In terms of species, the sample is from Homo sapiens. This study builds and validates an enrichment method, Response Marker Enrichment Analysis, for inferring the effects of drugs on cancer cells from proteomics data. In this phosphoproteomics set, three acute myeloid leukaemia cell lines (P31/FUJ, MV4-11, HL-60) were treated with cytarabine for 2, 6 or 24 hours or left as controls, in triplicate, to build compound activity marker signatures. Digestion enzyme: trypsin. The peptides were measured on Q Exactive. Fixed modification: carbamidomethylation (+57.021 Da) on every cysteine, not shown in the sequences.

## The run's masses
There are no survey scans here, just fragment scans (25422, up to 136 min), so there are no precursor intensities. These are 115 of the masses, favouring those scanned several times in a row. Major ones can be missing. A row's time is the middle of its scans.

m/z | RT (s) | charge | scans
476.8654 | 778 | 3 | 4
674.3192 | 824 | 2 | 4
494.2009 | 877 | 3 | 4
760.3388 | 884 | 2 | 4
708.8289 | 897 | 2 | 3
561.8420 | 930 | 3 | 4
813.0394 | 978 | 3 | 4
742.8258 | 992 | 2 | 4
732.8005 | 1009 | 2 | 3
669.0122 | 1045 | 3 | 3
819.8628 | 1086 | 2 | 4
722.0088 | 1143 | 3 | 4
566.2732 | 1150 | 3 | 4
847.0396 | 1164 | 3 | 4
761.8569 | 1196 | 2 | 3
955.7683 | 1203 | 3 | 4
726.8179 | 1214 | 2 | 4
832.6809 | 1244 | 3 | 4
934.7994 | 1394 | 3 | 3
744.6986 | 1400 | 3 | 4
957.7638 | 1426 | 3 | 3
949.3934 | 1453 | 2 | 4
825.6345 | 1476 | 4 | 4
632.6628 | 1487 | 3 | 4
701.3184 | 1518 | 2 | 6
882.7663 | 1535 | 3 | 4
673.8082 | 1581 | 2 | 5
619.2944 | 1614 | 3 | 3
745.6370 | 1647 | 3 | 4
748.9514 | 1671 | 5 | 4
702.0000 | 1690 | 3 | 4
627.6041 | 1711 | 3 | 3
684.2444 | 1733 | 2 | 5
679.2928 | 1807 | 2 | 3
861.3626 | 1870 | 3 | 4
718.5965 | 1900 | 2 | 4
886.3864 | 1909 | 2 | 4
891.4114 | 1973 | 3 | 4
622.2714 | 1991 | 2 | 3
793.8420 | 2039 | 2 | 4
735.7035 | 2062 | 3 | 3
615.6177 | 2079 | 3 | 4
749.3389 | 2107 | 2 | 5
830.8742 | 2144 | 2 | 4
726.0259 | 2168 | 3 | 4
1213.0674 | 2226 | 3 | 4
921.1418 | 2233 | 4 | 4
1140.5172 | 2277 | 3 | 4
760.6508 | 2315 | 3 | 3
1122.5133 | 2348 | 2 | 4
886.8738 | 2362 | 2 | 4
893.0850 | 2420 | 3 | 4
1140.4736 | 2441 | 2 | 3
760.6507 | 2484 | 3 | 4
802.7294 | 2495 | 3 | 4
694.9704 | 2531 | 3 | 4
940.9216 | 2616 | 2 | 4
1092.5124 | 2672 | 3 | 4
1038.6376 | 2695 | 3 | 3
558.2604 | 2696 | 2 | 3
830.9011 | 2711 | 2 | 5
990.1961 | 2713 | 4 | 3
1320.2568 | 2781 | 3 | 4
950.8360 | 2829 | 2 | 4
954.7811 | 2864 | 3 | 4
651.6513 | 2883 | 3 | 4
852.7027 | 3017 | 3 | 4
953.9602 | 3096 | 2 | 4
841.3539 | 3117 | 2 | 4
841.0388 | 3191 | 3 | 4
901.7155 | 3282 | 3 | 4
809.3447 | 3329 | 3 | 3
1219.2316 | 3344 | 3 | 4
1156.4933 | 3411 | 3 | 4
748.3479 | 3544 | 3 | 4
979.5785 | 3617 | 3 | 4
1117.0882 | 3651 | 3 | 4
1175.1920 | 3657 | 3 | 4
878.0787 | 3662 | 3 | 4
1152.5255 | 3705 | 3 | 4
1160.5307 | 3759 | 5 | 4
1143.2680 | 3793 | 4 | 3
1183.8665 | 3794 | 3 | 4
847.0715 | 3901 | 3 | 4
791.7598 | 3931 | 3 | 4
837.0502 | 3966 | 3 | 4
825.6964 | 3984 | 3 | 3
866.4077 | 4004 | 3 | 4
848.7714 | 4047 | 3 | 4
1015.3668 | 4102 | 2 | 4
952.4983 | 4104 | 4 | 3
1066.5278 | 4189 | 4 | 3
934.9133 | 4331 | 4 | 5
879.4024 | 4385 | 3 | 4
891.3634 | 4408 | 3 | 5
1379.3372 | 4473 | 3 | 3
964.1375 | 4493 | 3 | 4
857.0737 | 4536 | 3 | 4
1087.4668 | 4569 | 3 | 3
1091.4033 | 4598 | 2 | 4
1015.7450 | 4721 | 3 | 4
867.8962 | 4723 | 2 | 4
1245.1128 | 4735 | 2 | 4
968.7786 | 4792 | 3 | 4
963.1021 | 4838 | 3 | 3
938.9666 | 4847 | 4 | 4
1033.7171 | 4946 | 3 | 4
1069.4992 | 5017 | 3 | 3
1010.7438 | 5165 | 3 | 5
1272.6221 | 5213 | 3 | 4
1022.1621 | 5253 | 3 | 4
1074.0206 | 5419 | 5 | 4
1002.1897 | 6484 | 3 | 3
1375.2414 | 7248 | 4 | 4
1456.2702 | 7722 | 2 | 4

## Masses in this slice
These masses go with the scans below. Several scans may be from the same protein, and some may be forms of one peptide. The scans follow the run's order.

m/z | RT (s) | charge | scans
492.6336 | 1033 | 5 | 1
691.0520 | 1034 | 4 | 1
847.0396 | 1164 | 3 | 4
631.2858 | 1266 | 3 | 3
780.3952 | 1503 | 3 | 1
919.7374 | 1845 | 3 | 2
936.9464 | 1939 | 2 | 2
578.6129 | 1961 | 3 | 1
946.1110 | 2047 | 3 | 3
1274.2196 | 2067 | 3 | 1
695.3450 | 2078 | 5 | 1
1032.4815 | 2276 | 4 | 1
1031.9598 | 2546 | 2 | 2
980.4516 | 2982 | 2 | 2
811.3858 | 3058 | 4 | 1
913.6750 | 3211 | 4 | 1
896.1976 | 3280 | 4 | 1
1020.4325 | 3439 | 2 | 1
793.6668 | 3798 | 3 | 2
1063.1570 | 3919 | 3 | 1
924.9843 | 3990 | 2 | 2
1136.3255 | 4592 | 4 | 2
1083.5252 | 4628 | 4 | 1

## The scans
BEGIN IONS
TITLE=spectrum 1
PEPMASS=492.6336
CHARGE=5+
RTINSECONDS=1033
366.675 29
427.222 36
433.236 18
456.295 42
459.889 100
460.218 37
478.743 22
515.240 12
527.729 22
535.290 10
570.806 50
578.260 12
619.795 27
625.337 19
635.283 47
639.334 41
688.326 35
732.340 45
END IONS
Annotated peaks: 578.260 y5, 635.283 y6 +G, 732.340 y7 +P, 366.675 y7^2+, 527.729 b9^2+, 619.795 b11^2+ +LA, 688.326 b12^2+ +H, 515.240 b14^3+ +PA, 478.743 b9-H3PO4^2+, 535.290 b10-H3PO4^2+, 570.806 b11-H3PO4^2+, 639.334 b12-H3PO4^2+
Peptide call: RHSAS[Phospho]NLHALAHPAPSPGSCSPK
Certainty: tentative
Alternative assignments: RHS[Phospho]ASNLHALAHPAPSPGSCSPK - tentative

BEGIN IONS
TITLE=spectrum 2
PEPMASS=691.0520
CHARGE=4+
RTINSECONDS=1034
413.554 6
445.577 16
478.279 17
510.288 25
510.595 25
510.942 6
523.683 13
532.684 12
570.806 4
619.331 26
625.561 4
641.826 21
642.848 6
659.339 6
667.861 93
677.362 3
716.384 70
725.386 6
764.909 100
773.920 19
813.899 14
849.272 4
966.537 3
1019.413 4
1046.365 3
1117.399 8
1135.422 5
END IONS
Annotated peaks: 813.899 y14^2+, 849.272 b8, 532.684 b10^2+ +NT, 1135.422 b11 +A, 570.806 y10-H3PO4^2+, 619.331 y11-H3PO4^2+, 667.861 y12-H3PO4^2+, 716.384 y13-H3PO4^2+, 764.909 y14-H3PO4^2+, 1046.365 b10-H2O, 523.683 b10-H2O^2+, 1117.399 b11-H2O
Peptide call: S[Phospho]HSGTSPDNTAPPPPPPRPQPSHS[Phospho]R
Certainty: speculative
Alternative assignments: S[Phospho]HSGTSPDNTAPPPPPPRPQPS[Phospho]HSR - speculative; SHSGTS[Phospho]PDNTAPPPPPPRPQPSHS[Phospho]R - speculative; SHSGTS[Phospho]PDNTAPPPPPPRPQPS[Phospho]HSR - speculative

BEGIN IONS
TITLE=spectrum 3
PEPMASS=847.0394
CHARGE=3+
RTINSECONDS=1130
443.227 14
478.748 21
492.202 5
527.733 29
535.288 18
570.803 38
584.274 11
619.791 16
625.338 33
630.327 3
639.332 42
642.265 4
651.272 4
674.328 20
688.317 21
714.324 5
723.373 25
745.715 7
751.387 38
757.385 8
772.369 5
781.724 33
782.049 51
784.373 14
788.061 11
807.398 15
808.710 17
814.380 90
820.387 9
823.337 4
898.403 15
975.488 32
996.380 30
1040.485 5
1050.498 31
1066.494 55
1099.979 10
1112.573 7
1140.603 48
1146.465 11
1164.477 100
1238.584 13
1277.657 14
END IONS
Annotated peaks: 996.380 y9, 1164.477 y11 +PA, 651.272 y12^2+ +H, 527.733 b9^2+, 584.274 b10^2+ +L, 1238.584 b11 +A, 619.791 b11^2+, 688.317 b12^2+ +H, 772.369 b14^2+ +PA, 714.324 y7-H3PO4, 898.403 y9-H3PO4, 1066.494 y11-H3PO4, 1146.465 y11-H2O, 642.265 y12-H2O^2+, 443.227 b8-H3PO4^2+, 478.748 b9-H3PO4^2+, 535.288 b10-H3PO4^2+, 1140.603 b11-H3PO4, 570.803 b11-H3PO4^2+, 1277.657 b12-H3PO4, 639.332 b12-H3PO4^2+, 723.373 b14-H3PO4^2+, 814.380 prec-H3PO4^3+
Peptide call: RHSAS[Phospho]NLHALAHPAPSPGSCS[Phospho]PK
Certainty: speculative
Alternative assignments: RHS[Phospho]ASNLHALAHPAPSPGSCS[Phospho]PK - speculative; RHSAS[Phospho]NLHALAHPAPSPGS[Phospho]CSPK - speculative; RHS[Phospho]ASNLHALAHPAPSPGS[Phospho]CSPK - speculative

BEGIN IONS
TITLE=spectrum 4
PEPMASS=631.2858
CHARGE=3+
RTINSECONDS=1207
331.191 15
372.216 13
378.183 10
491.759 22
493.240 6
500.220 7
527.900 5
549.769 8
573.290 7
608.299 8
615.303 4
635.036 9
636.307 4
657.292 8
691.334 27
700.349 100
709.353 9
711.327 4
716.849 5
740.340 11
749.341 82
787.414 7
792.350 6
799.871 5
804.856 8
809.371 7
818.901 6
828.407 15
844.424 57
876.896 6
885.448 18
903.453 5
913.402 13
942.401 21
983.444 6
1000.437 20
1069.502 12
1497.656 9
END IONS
Annotated peaks: 711.327 y6, 942.401 y9 +GSS, 657.292 y13^2+, 1497.656 y15 +PS, 749.341 y15^2+, 799.871 y16^2+ +T, 876.896 y18^2+ +GP, 636.307 b7, 787.414 y8-H3PO4, 844.424 y9-H3PO4, 608.299 y13-H3PO4^2+, 700.349 y15-H3PO4^2+, 740.340 y15-H2O^2+
Peptide call: [Acetyl]-PGPTPSGTNVGSSGRS[Phospho]PSK
Certainty: fair
Alternative assignments: [Acetyl]-PGPTPSGTNVGSSGRSPS[Phospho]K - speculative; [Acetyl]-PGPTPSGTNVGSS[Phospho]GRSPSK - speculative

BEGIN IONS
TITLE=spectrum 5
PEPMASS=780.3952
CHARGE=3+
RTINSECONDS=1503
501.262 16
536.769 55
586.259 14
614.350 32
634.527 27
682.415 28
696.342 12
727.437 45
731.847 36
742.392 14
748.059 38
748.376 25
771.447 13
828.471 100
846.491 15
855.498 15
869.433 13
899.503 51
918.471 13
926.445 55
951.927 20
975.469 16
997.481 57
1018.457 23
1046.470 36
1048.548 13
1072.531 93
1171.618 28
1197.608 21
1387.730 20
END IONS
Annotated peaks: 869.433 y7, 926.445 y8 +G, 997.481 y9 +A, 501.262 b5, 614.350 b6 +L, 727.437 b7 +L, 855.498 b8 +Q, 771.447 y7-H3PO4, 828.471 y8-H3PO4, 899.503 y9-H3PO4, 1171.618 y12-H3PO4, 975.469 y18-H2O^2+, 1197.608 b12-NH3
Peptide call: KTAAELLQSQGSQAGGS[Phospho]QTLKR
Certainty: tentative
Alternative assignments: KTAAELLQSQGSQAGGSQT[Phospho]LKR - tentative

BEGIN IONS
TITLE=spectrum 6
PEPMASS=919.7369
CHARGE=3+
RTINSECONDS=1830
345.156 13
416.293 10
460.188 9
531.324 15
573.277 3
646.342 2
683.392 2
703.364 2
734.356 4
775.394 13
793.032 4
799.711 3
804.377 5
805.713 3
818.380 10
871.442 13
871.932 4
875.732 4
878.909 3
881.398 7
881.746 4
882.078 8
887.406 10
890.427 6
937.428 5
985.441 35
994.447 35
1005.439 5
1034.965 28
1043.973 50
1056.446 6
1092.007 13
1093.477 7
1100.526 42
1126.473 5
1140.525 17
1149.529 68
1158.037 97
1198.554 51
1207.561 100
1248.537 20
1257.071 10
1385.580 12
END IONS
Annotated peaks: 416.293 y3 +RLK, 531.324 y4 +D, 646.342 y5 +D, 775.394 y6 +E, 890.427 y7 +D, 1005.439 y8 +D, 1149.529 y19^2+, 345.156 b3 +NMV, 460.188 b4 +D, 573.277 b5 +L, 1056.446 b18^2+, 1248.537 y11-H3PO4, 1385.580 y12-H3PO4, 818.380 y14-H3PO4^2+, 937.428 y16-H3PO4^2+, 994.447 y17-H3PO4^2+, 1043.973 y18-H3PO4^2+, 1100.526 y19-H3PO4^2+, 1140.525 y19-H2O^2+, 1158.037 y20-H3PO4^2+, 1207.561 y21-H3PO4^2+, 1257.071 b22-H3PO4^2+
Peptide call: NMVDLVNTHHLHSSS[Phospho]DDEDDRLK
Certainty: tentative
Alternative assignments: NMVDLVNTHHLHSS[Phospho]SDDEDDRLK - speculative; NMVDLVNTHHLHS[Phospho]SSDDEDDRLK - speculative

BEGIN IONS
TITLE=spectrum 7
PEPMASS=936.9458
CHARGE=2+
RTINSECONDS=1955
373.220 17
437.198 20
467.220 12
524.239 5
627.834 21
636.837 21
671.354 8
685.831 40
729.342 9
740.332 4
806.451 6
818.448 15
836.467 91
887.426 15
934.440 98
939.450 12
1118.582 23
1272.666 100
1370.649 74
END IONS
Annotated peaks: 373.220 y3 +PTR, 740.332 y6 +LSS[Phospho], 934.440 y8 +PP, 1370.649 y13, 685.831 y13^2+, 729.342 y14^2+ +S, 939.450 b11, 836.467 y8-H3PO4, 1272.666 y13-H3PO4, 636.837 y13-H3PO4^2+
Peptide call: SLGSASPGPGQPPLSS[Phospho]PTR
Certainty: fair
Alternative assignments: SLGSASPGPGQPPLS[Phospho]SPTR - speculative

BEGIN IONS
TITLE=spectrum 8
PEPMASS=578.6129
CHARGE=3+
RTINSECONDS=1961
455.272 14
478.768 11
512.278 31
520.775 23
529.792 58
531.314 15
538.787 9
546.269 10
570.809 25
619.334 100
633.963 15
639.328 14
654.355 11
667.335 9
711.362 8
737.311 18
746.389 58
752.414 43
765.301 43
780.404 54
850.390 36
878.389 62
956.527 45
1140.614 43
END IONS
Annotated peaks: 512.278 y5, 746.389 y7 +PH, 956.527 y9 +PL, 478.768 y9^2+, 1140.614 y11 +PS, 570.809 y11^2+, 619.334 y12^2+ +P, 711.362 y14-H3PO4^2+
Peptide call: TLS[Phospho]DPPSPLPHGPPNK
Certainty: fair
Alternative assignments: T[Phospho]LSDPPSPLPHGPPNK - speculative

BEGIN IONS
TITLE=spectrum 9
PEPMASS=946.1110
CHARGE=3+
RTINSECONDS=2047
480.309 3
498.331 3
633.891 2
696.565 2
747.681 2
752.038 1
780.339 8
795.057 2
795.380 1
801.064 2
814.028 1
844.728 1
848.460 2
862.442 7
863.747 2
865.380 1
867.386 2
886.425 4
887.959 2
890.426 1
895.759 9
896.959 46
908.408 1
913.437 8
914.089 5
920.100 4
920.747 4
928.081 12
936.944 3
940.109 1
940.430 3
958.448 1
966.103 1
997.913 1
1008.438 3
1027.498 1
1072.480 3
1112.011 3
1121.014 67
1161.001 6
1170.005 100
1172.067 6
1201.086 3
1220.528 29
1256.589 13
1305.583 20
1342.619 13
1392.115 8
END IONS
Annotated peaks: 1008.438 y19^2+, 1170.005 y22^2+ +PPE, 1220.528 y23^2+ +T, 1305.583 y25^2+ +GL, 498.331 b5, 1121.014 y22-H3PO4^2+, 1161.001 y22-H2O^2+, 1256.589 y25-H3PO4^2+, 940.109 prec-H2O^3+, 940.430 prec-NH3^3+
Peptide call: LLGLTPPEGGAGDRSEEEASS[Phospho]TEKPTK
Certainty: speculative
Alternative assignments: LLGLTPPEGGAGDRSEEEASSTEKPT[Phospho]K - speculative; LLGLTPPEGGAGDRSEEEAS[Phospho]STEKPTK - speculative; LLGLTPPEGGAGDRSEEEASST[Phospho]EKPTK - speculative

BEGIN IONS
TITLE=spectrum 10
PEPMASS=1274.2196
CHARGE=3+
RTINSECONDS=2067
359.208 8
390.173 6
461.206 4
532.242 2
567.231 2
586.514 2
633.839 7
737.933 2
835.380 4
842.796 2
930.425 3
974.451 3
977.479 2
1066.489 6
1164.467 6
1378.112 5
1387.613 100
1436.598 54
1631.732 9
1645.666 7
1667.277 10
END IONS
Annotated peaks: 359.208 y3 +PSR, 1164.467 y10, 1436.598 y26^2+, 390.173 b3 +NFQ, 461.206 b4 +A, 532.242 b5 +A, 1066.489 y10-H3PO4, 1387.613 y26-H3PO4^2+, 930.425 b9-H2O
Peptide call: NFQAATESVPNSGNIHN[Deamidated]GSLEQTEEPET[Phospho]SSHSPSR picked at isotope +1
Certainty: tentative
Alternative assignments: NFQAATESVPN[Deamidated]SGNIHNGSLEQTEEPET[Phospho]SSHSPSR picked at isotope +1 - speculative; NFQAATESVPNSGN[Deamidated]IHNGSLEQTEEPET[Phospho]SSHSPSR picked at isotope +1 - speculative

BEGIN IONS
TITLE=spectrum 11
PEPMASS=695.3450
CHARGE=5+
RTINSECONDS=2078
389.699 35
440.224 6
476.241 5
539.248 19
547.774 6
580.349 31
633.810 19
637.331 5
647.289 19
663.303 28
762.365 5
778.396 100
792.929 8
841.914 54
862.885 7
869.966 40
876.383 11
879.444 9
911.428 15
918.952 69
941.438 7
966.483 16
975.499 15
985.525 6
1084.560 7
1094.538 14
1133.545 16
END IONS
Annotated peaks: 778.396 y8, 389.699 y8^2+, 879.444 y9 +T, 440.224 y9^2+, 966.483 y10 +S, 1094.538 y11 +Q, 547.774 y11^2+, 762.365 y16^2+, 985.525 b8, 841.914 b14^2+, 918.952 b16^2+ +PG, 975.499 b17^2+ +L, 1133.545 b21^2+, 539.248 y11-NH3^2+, 580.349 b5-H3PO4, 792.929 b14-H3PO4^2+, 869.966 b16-H3PO4^2+, 1084.560 b21-H3PO4^2+
Peptide call: LLRQS[Phospho]PPLPGREEEPGLGDSGIQSTPGSGHAPR
Certainty: good
Alternative assignments: none

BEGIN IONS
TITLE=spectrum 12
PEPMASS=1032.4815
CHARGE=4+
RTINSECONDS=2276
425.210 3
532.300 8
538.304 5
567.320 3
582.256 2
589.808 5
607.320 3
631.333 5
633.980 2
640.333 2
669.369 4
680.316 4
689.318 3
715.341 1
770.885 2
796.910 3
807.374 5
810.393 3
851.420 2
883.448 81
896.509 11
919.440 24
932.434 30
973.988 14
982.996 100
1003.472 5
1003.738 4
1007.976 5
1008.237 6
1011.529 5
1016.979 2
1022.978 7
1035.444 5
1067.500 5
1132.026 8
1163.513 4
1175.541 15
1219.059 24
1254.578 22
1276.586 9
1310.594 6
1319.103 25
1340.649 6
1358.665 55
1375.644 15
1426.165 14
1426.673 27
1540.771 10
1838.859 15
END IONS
Annotated peaks: 851.420 y7, 1067.500 y9 +TD, 715.341 y12^2+ +PQH, 807.374 y14^2+ +PS, 1838.859 y17 +PGA, 1016.979 y19^2+ +GH, 1132.026 y21^2+ +TE, 1175.541 y22^2+ +S, 1219.059 y23^2+ +S, 1254.578 y24^2+ +A, 1319.103 y25^2+ +E, 1375.644 y26^2+ +L, 1426.165 y27^2+ +T, 1035.444 b9, 1163.513 b10 +Q, 582.256 b10^2+, 1276.586 b11 +I, 689.318 b12^2+ +T, 810.393 b14^2+ +LE, 932.434 b27^3+, 1310.594 y25-NH3^2+, 567.320 b5-H3PO4, 589.808 b11-H3PO4^2+, 640.333 b12-H3PO4^2+, 680.316 b12-H2O^2+, 796.910 b15-H3PO4^2+, 1007.976 prec-H3PO4^4+, 1426.673 y27^2+ isotope
Peptide call: VERLS[Phospho]SGPEQITLEASSTEGHPGAPSPQHTDQTEAFQK
Certainty: tentative
Alternative assignments: VERLSS[Phospho]GPEQITLEASSTEGHPGAPSPQHTDQTEAFQK - tentative

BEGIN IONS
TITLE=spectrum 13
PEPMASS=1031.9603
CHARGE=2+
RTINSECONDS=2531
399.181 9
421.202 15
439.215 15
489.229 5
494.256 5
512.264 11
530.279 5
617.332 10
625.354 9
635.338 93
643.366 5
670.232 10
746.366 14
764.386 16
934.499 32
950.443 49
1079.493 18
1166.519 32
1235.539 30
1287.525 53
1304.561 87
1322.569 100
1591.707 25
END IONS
Annotated peaks: 439.215 y3 +EYK, 635.338 y5 +PV, 764.386 y6 +E, 950.443 y8 +GE, 1079.493 y9 +E, 1166.519 y10 +S, 530.279 b5, 643.366 b6 +L, 421.202 y3-H2O, 617.332 y5-H2O, 746.366 y6-H2O, 1235.539 y11-H3PO4, 1322.569 y12-H3PO4, 512.264 b5-H2O, 625.354 b6-H2O
Peptide call: LLESSLSS[Phospho]SEGEEPVEYK
Certainty: fair
Alternative assignments: LLESSLS[Phospho]SSEGEEPVEYK - speculative

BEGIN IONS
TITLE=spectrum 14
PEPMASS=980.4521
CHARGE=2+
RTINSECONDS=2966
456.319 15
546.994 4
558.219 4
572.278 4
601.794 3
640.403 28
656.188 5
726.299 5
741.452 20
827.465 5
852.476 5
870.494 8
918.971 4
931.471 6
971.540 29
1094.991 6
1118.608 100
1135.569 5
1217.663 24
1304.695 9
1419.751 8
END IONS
Annotated peaks: 456.319 y4, 640.403 y6 +PS, 741.452 y7 +T, 870.494 y8 +E, 971.540 y9 +T, 1118.608 y10 +F, 1217.663 y11 +V, 1304.695 y12 +S, 1419.751 y13 +D, 656.188 b6, 852.476 y8-H2O, 558.219 b6-H3PO4, 931.471 prec-H3PO4^2+
Peptide call: ANS[Phospho]TSDSVFTETPSPVLK
Certainty: tentative
Alternative assignments: ANSTS[Phospho]DSVFTETPSPVLK - speculative; ANST[Phospho]SDSVFTETPSPVLK - speculative

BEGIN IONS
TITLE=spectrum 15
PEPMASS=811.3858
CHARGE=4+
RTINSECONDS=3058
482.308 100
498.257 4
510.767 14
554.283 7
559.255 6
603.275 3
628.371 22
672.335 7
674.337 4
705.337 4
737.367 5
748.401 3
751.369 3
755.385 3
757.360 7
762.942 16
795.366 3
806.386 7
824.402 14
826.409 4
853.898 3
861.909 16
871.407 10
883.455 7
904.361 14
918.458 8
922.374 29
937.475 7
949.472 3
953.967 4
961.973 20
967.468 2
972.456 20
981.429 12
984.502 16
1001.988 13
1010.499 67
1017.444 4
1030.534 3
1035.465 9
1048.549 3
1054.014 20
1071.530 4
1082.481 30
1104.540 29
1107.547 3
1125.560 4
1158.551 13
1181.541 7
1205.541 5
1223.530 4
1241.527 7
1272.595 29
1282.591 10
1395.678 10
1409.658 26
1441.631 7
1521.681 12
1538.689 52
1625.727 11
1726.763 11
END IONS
Annotated peaks: 482.308 y4, 757.360 y6 +CD, 871.407 y7 +N, 972.456 y8 +T, 1071.530 y9 +V, 1158.551 y10 +S, 1272.595 y11 +N, 1409.658 y12 +H, 705.337 y12^2+, 861.909 y15^2+ +AEL, 918.458 y16^2+ +I, 961.973 y17^2+ +S, 1010.499 y18^2+ +P, 1054.014 y19^2+ +S, 1104.540 y20^2+ +T, 922.374 b8, 1035.465 b9 +I, 1223.530 b11 +TS, 1001.988 y18-NH3^2+, 737.367 b7-H3PO4, 824.402 b8-H3PO4, 904.361 b8-H2O, 937.475 b9-H3PO4, 1017.444 b9-H2O, 1125.560 b11-H3PO4, 498.257 int PSIAE
Peptide call: S[Phospho]PVKPMDSITSPSIAELHNSVTNCDPPLR
Certainty: good
Alternative assignments: none

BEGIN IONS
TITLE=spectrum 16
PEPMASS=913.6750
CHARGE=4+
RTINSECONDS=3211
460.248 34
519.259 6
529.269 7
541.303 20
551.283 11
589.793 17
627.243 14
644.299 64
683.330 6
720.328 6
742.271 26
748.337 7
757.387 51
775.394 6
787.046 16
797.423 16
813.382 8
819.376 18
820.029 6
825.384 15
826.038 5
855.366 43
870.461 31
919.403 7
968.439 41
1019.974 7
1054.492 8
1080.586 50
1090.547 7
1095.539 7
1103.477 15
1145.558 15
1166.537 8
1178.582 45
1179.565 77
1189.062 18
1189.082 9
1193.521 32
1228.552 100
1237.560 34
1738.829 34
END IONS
Annotated peaks: 460.248 y4, 627.243 y5 +S[Phospho], 742.271 y6 +D, 855.366 y7 +L, 968.439 y8 +L, 1178.582 y10 +PL, 589.793 y10^2+, 1193.521 b10, 1237.560 b23^2+, 825.384 b23^3+, 529.269 y5-H3PO4, 644.299 y6-H3PO4, 757.387 y7-H3PO4, 870.461 y8-H3PO4, 1080.586 y10-H3PO4, 1095.539 b10-H3PO4, 1738.829 b16-H3PO4, 1228.552 b23-H2O^2+, 551.283 int PPGGLE
Peptide call: LHHS[Phospho]LSFSGFPSGHHQPPGGLESPLLLDS[Phospho]PTSR
Certainty: speculative
Alternative assignments: LHHSLS[Phospho]FSGFPSGHHQPPGGLESPLLLDS[Phospho]PTSR - speculative; LHHSLSFS[Phospho]GFPSGHHQPPGGLESPLLLDS[Phospho]PTSR - speculative

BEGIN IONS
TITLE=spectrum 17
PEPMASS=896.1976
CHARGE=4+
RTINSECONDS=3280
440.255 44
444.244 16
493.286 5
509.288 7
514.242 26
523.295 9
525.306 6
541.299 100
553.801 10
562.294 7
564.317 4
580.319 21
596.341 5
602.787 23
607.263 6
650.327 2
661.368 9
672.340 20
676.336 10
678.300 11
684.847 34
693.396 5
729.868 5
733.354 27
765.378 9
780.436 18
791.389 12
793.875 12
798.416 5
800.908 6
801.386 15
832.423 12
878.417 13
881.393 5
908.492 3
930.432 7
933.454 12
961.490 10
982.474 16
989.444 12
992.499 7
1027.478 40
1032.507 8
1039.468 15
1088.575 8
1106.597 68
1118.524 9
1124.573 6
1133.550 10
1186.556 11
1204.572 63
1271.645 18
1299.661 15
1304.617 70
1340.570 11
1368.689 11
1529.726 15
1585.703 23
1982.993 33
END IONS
Annotated peaks: 440.255 y4, 607.263 y5 +S[Phospho], 678.300 y6 +A, 791.389 y7 +L, 878.417 y8 +S, 1204.572 y11 +PTQ, 602.787 y11^2+, 881.393 b8, 1039.468 b10 +TG, 1304.617 b13 +PPA, 1529.726 b15 +PQ, 765.378 b15^2+, 793.875 b16^2+ +G, 1982.993 b20, 509.288 y5-H3PO4, 580.319 y6-H3PO4, 693.396 y7-H3PO4, 780.436 y8-H3PO4, 908.492 y9-H3PO4, 989.444 y9-NH3, 1106.597 y11-H3PO4, 1186.556 y11-H2O, 553.801 y11-H3PO4^2+, 1299.661 y12-H2O, 650.327 y12-H2O^2+, 1118.524 b11-H2O, 933.454 b19-H2O^2+
Peptide call: VSGEEELHTGPPAPQGPLSVPQGLPTQSLAS[Phospho]PPAR
Certainty: good
Alternative assignments: none

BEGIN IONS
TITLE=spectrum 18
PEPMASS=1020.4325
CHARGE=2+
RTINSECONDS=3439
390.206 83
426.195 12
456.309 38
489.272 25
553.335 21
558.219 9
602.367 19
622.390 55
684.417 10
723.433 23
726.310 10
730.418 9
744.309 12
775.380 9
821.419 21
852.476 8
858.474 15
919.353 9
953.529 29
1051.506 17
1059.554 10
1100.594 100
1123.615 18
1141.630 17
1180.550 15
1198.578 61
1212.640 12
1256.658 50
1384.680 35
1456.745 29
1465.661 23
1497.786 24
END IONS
Annotated peaks: 821.419 y7, 1051.506 y9 +TE, 1198.578 y10 +F, 1384.680 y12 +SV, 622.390 y6-H3PO4, 852.476 y8-H3PO4, 953.529 y9-H3PO4, 1100.594 y10-H3PO4, 558.219 b6-H3PO4
Peptide call: ANS[Phospho]TSDSVFTETPS[Phospho]PVLK
Certainty: tentative
Alternative assignments: ANST[Phospho]SDSVFTETPS[Phospho]PVLK - speculative; ANSTS[Phospho]DSVFTETPS[Phospho]PVLK - speculative

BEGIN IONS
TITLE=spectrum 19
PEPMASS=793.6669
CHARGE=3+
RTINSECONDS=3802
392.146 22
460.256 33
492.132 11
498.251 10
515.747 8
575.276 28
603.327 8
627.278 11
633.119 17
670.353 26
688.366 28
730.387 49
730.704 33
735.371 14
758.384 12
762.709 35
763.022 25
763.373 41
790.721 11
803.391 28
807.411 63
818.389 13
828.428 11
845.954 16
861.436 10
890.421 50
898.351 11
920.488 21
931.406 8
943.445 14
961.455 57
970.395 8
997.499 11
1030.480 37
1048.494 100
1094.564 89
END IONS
Annotated peaks: 460.256 y4, 575.276 y5 +D, 688.366 y6 +L, 803.391 y7 +D, 890.421 y8 +S, 961.455 y9 +A, 1048.494 y10 +S, 898.351 b8, 670.353 y6-H2O, 943.445 y9-H2O, 1030.480 y10-H2O, 515.747 y10-H2O^2+, 931.406 b9-H3PO4
Peptide call: S[Phospho]QSSSLLDMGNMSASDLDVADR
Certainty: speculative
Alternative assignments: SQSSS[Phospho]LLDMGNMSASDLDVADR - speculative; SQSS[Phospho]SLLDMGNMSASDLDVADR - speculative; SQS[Phospho]SSLLDMGNMSASDLDVADR - speculative

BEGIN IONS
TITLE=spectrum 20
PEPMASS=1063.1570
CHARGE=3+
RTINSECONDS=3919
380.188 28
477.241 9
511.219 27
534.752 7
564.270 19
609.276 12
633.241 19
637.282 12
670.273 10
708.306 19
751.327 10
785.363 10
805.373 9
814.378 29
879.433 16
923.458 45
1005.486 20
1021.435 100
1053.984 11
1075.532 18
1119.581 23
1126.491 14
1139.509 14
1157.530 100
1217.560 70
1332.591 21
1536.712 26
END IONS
Annotated peaks: 637.282 y5, 708.306 y6 +A, 1021.435 y9 +PTD, 511.219 y9^2+, 1217.560 y11 +PV, 609.276 y11^2+, 1332.591 y12 +D, 814.378 b8, 1536.712 b15, 923.458 y9-H3PO4, 1119.581 y11-H3PO4
Peptide call: SYPSPGPQPPGPSWTATFDPVPTDAPTS[Phospho]PR
Certainty: tentative
Alternative assignments: SYPSPGPQPPGPSWTATFDPVPTDAPT[Phospho]SPR - speculative

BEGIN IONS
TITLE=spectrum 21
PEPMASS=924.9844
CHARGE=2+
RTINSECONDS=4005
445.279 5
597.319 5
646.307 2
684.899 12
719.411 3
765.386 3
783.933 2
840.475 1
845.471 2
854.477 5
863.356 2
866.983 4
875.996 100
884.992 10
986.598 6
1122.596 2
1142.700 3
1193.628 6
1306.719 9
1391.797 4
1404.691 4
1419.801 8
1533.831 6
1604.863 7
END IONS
Annotated peaks: 445.279 y5, 986.598 y10, 1142.700 y11 +R, 684.899 y13^2+ +PE, 863.356 b7, 646.307 b11^2+, 1404.691 b12 +I, 719.411 y14-H3PO4^2+, 783.933 y15-H3PO4^2+, 840.475 y16-H3PO4^2+, 765.386 b7-H3PO4, 1122.596 b10-H3PO4, 1193.628 b11-H3PO4, 597.319 b11-H3PO4^2+, 1306.719 b12-H3PO4, 1419.801 b13-H3PO4, 1533.831 b15-H3PO4, 1604.863 b16-H3PO4, 875.996 prec-H3PO4^2+
Peptide call: ALES[Phospho]PERPFLAILGGAK
Certainty: firm
Alternative assignments: none

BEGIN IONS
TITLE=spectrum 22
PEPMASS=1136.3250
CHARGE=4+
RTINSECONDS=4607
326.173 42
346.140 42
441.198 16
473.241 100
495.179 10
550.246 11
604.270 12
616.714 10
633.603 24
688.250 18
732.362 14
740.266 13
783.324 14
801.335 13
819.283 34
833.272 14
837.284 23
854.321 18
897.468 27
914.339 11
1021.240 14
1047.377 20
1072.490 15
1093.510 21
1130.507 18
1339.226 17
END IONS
Annotated peaks: none made
Peptide call: unassigned

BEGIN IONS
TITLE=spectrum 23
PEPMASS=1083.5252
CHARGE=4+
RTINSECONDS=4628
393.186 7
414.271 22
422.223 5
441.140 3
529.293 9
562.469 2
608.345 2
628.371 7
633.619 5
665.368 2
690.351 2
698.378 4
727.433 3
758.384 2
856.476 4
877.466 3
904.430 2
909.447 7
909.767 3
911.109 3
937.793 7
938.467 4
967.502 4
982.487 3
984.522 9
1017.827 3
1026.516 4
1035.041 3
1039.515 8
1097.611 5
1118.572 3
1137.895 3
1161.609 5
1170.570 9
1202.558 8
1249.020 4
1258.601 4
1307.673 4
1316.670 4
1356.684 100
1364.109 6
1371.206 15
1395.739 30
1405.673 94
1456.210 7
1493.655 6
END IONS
Annotated peaks: 414.271 y4, 529.293 y5 +D, 628.371 y6 +V, 727.433 y7 +V, 856.476 y8 +E, 984.522 y9 +Q, 1097.611 y10 +L, 1395.739 y13 +PNS, 698.378 y13^2+, 938.467 y17^2+, 967.502 y9-NH3, 393.186 b4-H3PO4, 982.487 b18-H3PO4^2+
Peptide call: S[Phospho]HSVGGPLQNIDFTQRPFHGISTVS[Phospho]LPNSLQEVVDPLGK
Certainty: speculative
Alternative assignments: S[Phospho]HSVGGPLQNIDFTQRPFHGIS[Phospho]TVSLPNSLQEVVDPLGK - speculative; S[Phospho]HSVGGPLQNIDFTQRPFHGIST[Phospho]VSLPNSLQEVVDPLGK - speculative; SHS[Phospho]VGGPLQNIDFTQRPFHGISTVS[Phospho]LPNSLQEVVDPLGK - speculative

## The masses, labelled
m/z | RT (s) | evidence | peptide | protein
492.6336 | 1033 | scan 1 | RHSAS[Phospho]NLHALAHPAPSPGSCSPK (site uncertain) | ZFP36L2
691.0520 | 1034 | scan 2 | S[Phospho]HSGTSPDNTAPPPPPPRPQPSHS[Phospho]R (only a guess) | REPS1, if the peptide is right
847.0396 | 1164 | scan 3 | RHSAS[Phospho]NLHALAHPAPSPGSCS[Phospho]PK (only a guess) | ZFP36L2, if the peptide is right
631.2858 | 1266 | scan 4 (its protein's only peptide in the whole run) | [Acetyl]-PGPTPSGTNVGSSGRS[Phospho]PSK (site uncertain) | SEC61B (rests on one peptide)
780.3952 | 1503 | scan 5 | KTAAELLQSQGSQAGGS[Phospho]QTLKR (site uncertain) | SEPTIN6
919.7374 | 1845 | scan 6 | NMVDLVNTHHLHSSS[Phospho]DDEDDRLK (site uncertain) | PPP6R1
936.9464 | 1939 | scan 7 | SLGSASPGPGQPPLSS[Phospho]PTR (site uncertain) | ZDHHC5
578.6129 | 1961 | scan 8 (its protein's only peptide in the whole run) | TLS[Phospho]DPPSPLPHGPPNK (site uncertain) | ASAP1 (rests on one peptide)
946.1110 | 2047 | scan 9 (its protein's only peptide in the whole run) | LLGLTPPEGGAGDRSEEEASS[Phospho]TEKPTK (only a guess) | NOL12, if the peptide is right (rests on one peptide)
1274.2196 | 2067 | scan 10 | NFQAATESVPNSGNIHN[Deamidated]GSLEQTEEPET[Phospho]SSHSPSR picked at isotope +1 (only a guess) | FAM193A, if the peptide is right
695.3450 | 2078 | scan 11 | LLRQS[Phospho]PPLPGREEEPGLGDSGIQSTPGSGHAPR | ZDHHC5
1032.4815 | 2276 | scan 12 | VERLS[Phospho]SGPEQITLEASSTEGHPGAPSPQHTDQTEAFQK (site uncertain) | PDXDC1
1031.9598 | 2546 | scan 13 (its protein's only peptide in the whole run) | LLESSLSS[Phospho]SEGEEPVEYK (site uncertain) | ITGA5 (rests on one peptide)
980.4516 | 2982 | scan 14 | ANS[Phospho]TSDSVFTETPSPVLK (site uncertain) | CDC42EP3
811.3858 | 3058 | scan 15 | S[Phospho]PVKPMDSITSPSIAELHNSVTNCDPPLR | ZEB2
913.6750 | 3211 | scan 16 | LHHS[Phospho]LSFSGFPSGHHQPPGGLESPLLLDS[Phospho]PTSR (site uncertain) | ZFP36L2
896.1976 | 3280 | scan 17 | VSGEEELHTGPPAPQGPLSVPQGLPTQSLAS[Phospho]PPAR | PPP6R1
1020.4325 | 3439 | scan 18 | ANS[Phospho]TSDSVFTETPS[Phospho]PVLK (site uncertain) | CDC42EP3
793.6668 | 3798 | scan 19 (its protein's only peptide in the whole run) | S[Phospho]QSSSLLDMGNMSASDLDVADR (only a guess) | EXOC1, if the peptide is right (rests on one peptide)
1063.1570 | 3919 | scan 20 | SYPSPGPQPPGPSWTATFDPVPTDAPTS[Phospho]PR (uncertain) | PPP6R1, if the peptide is right
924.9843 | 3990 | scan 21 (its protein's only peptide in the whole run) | ALES[Phospho]PERPFLAILGGAK | PGK1 (rests on one peptide)
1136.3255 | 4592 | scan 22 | no label | -
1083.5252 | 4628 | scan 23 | S[Phospho]HSVGGPLQNIDFTQRPFHGISTVS[Phospho]LPNSLQEVVDPLGK (only a guess) | DENND4C, if the peptide is right

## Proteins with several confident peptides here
- Scans 1 and 16: 2 peptides of mRNA decay activator protein ZFP36L2 (ZFP36L2, P47974). These scans cover residues 55-77 and 254-286 of its 494 residues. Scan 3 may belong here too.
- Scans 6 and 17: 2 peptides of Serine/threonine-protein phosphatase 6 regulatory subunit 1 (PPP6R1, Q9UPN7). These scans cover residues 517-539 and 729-763 of its 881 residues. Scan 20 may belong here too.
- Scans 7 and 11: 2 peptides of Palmitoyltransferase ZDHHC5 (ZDHHC5, Q9C0B5). These scans cover residues 550-582 and 679-697 of its 715 residues.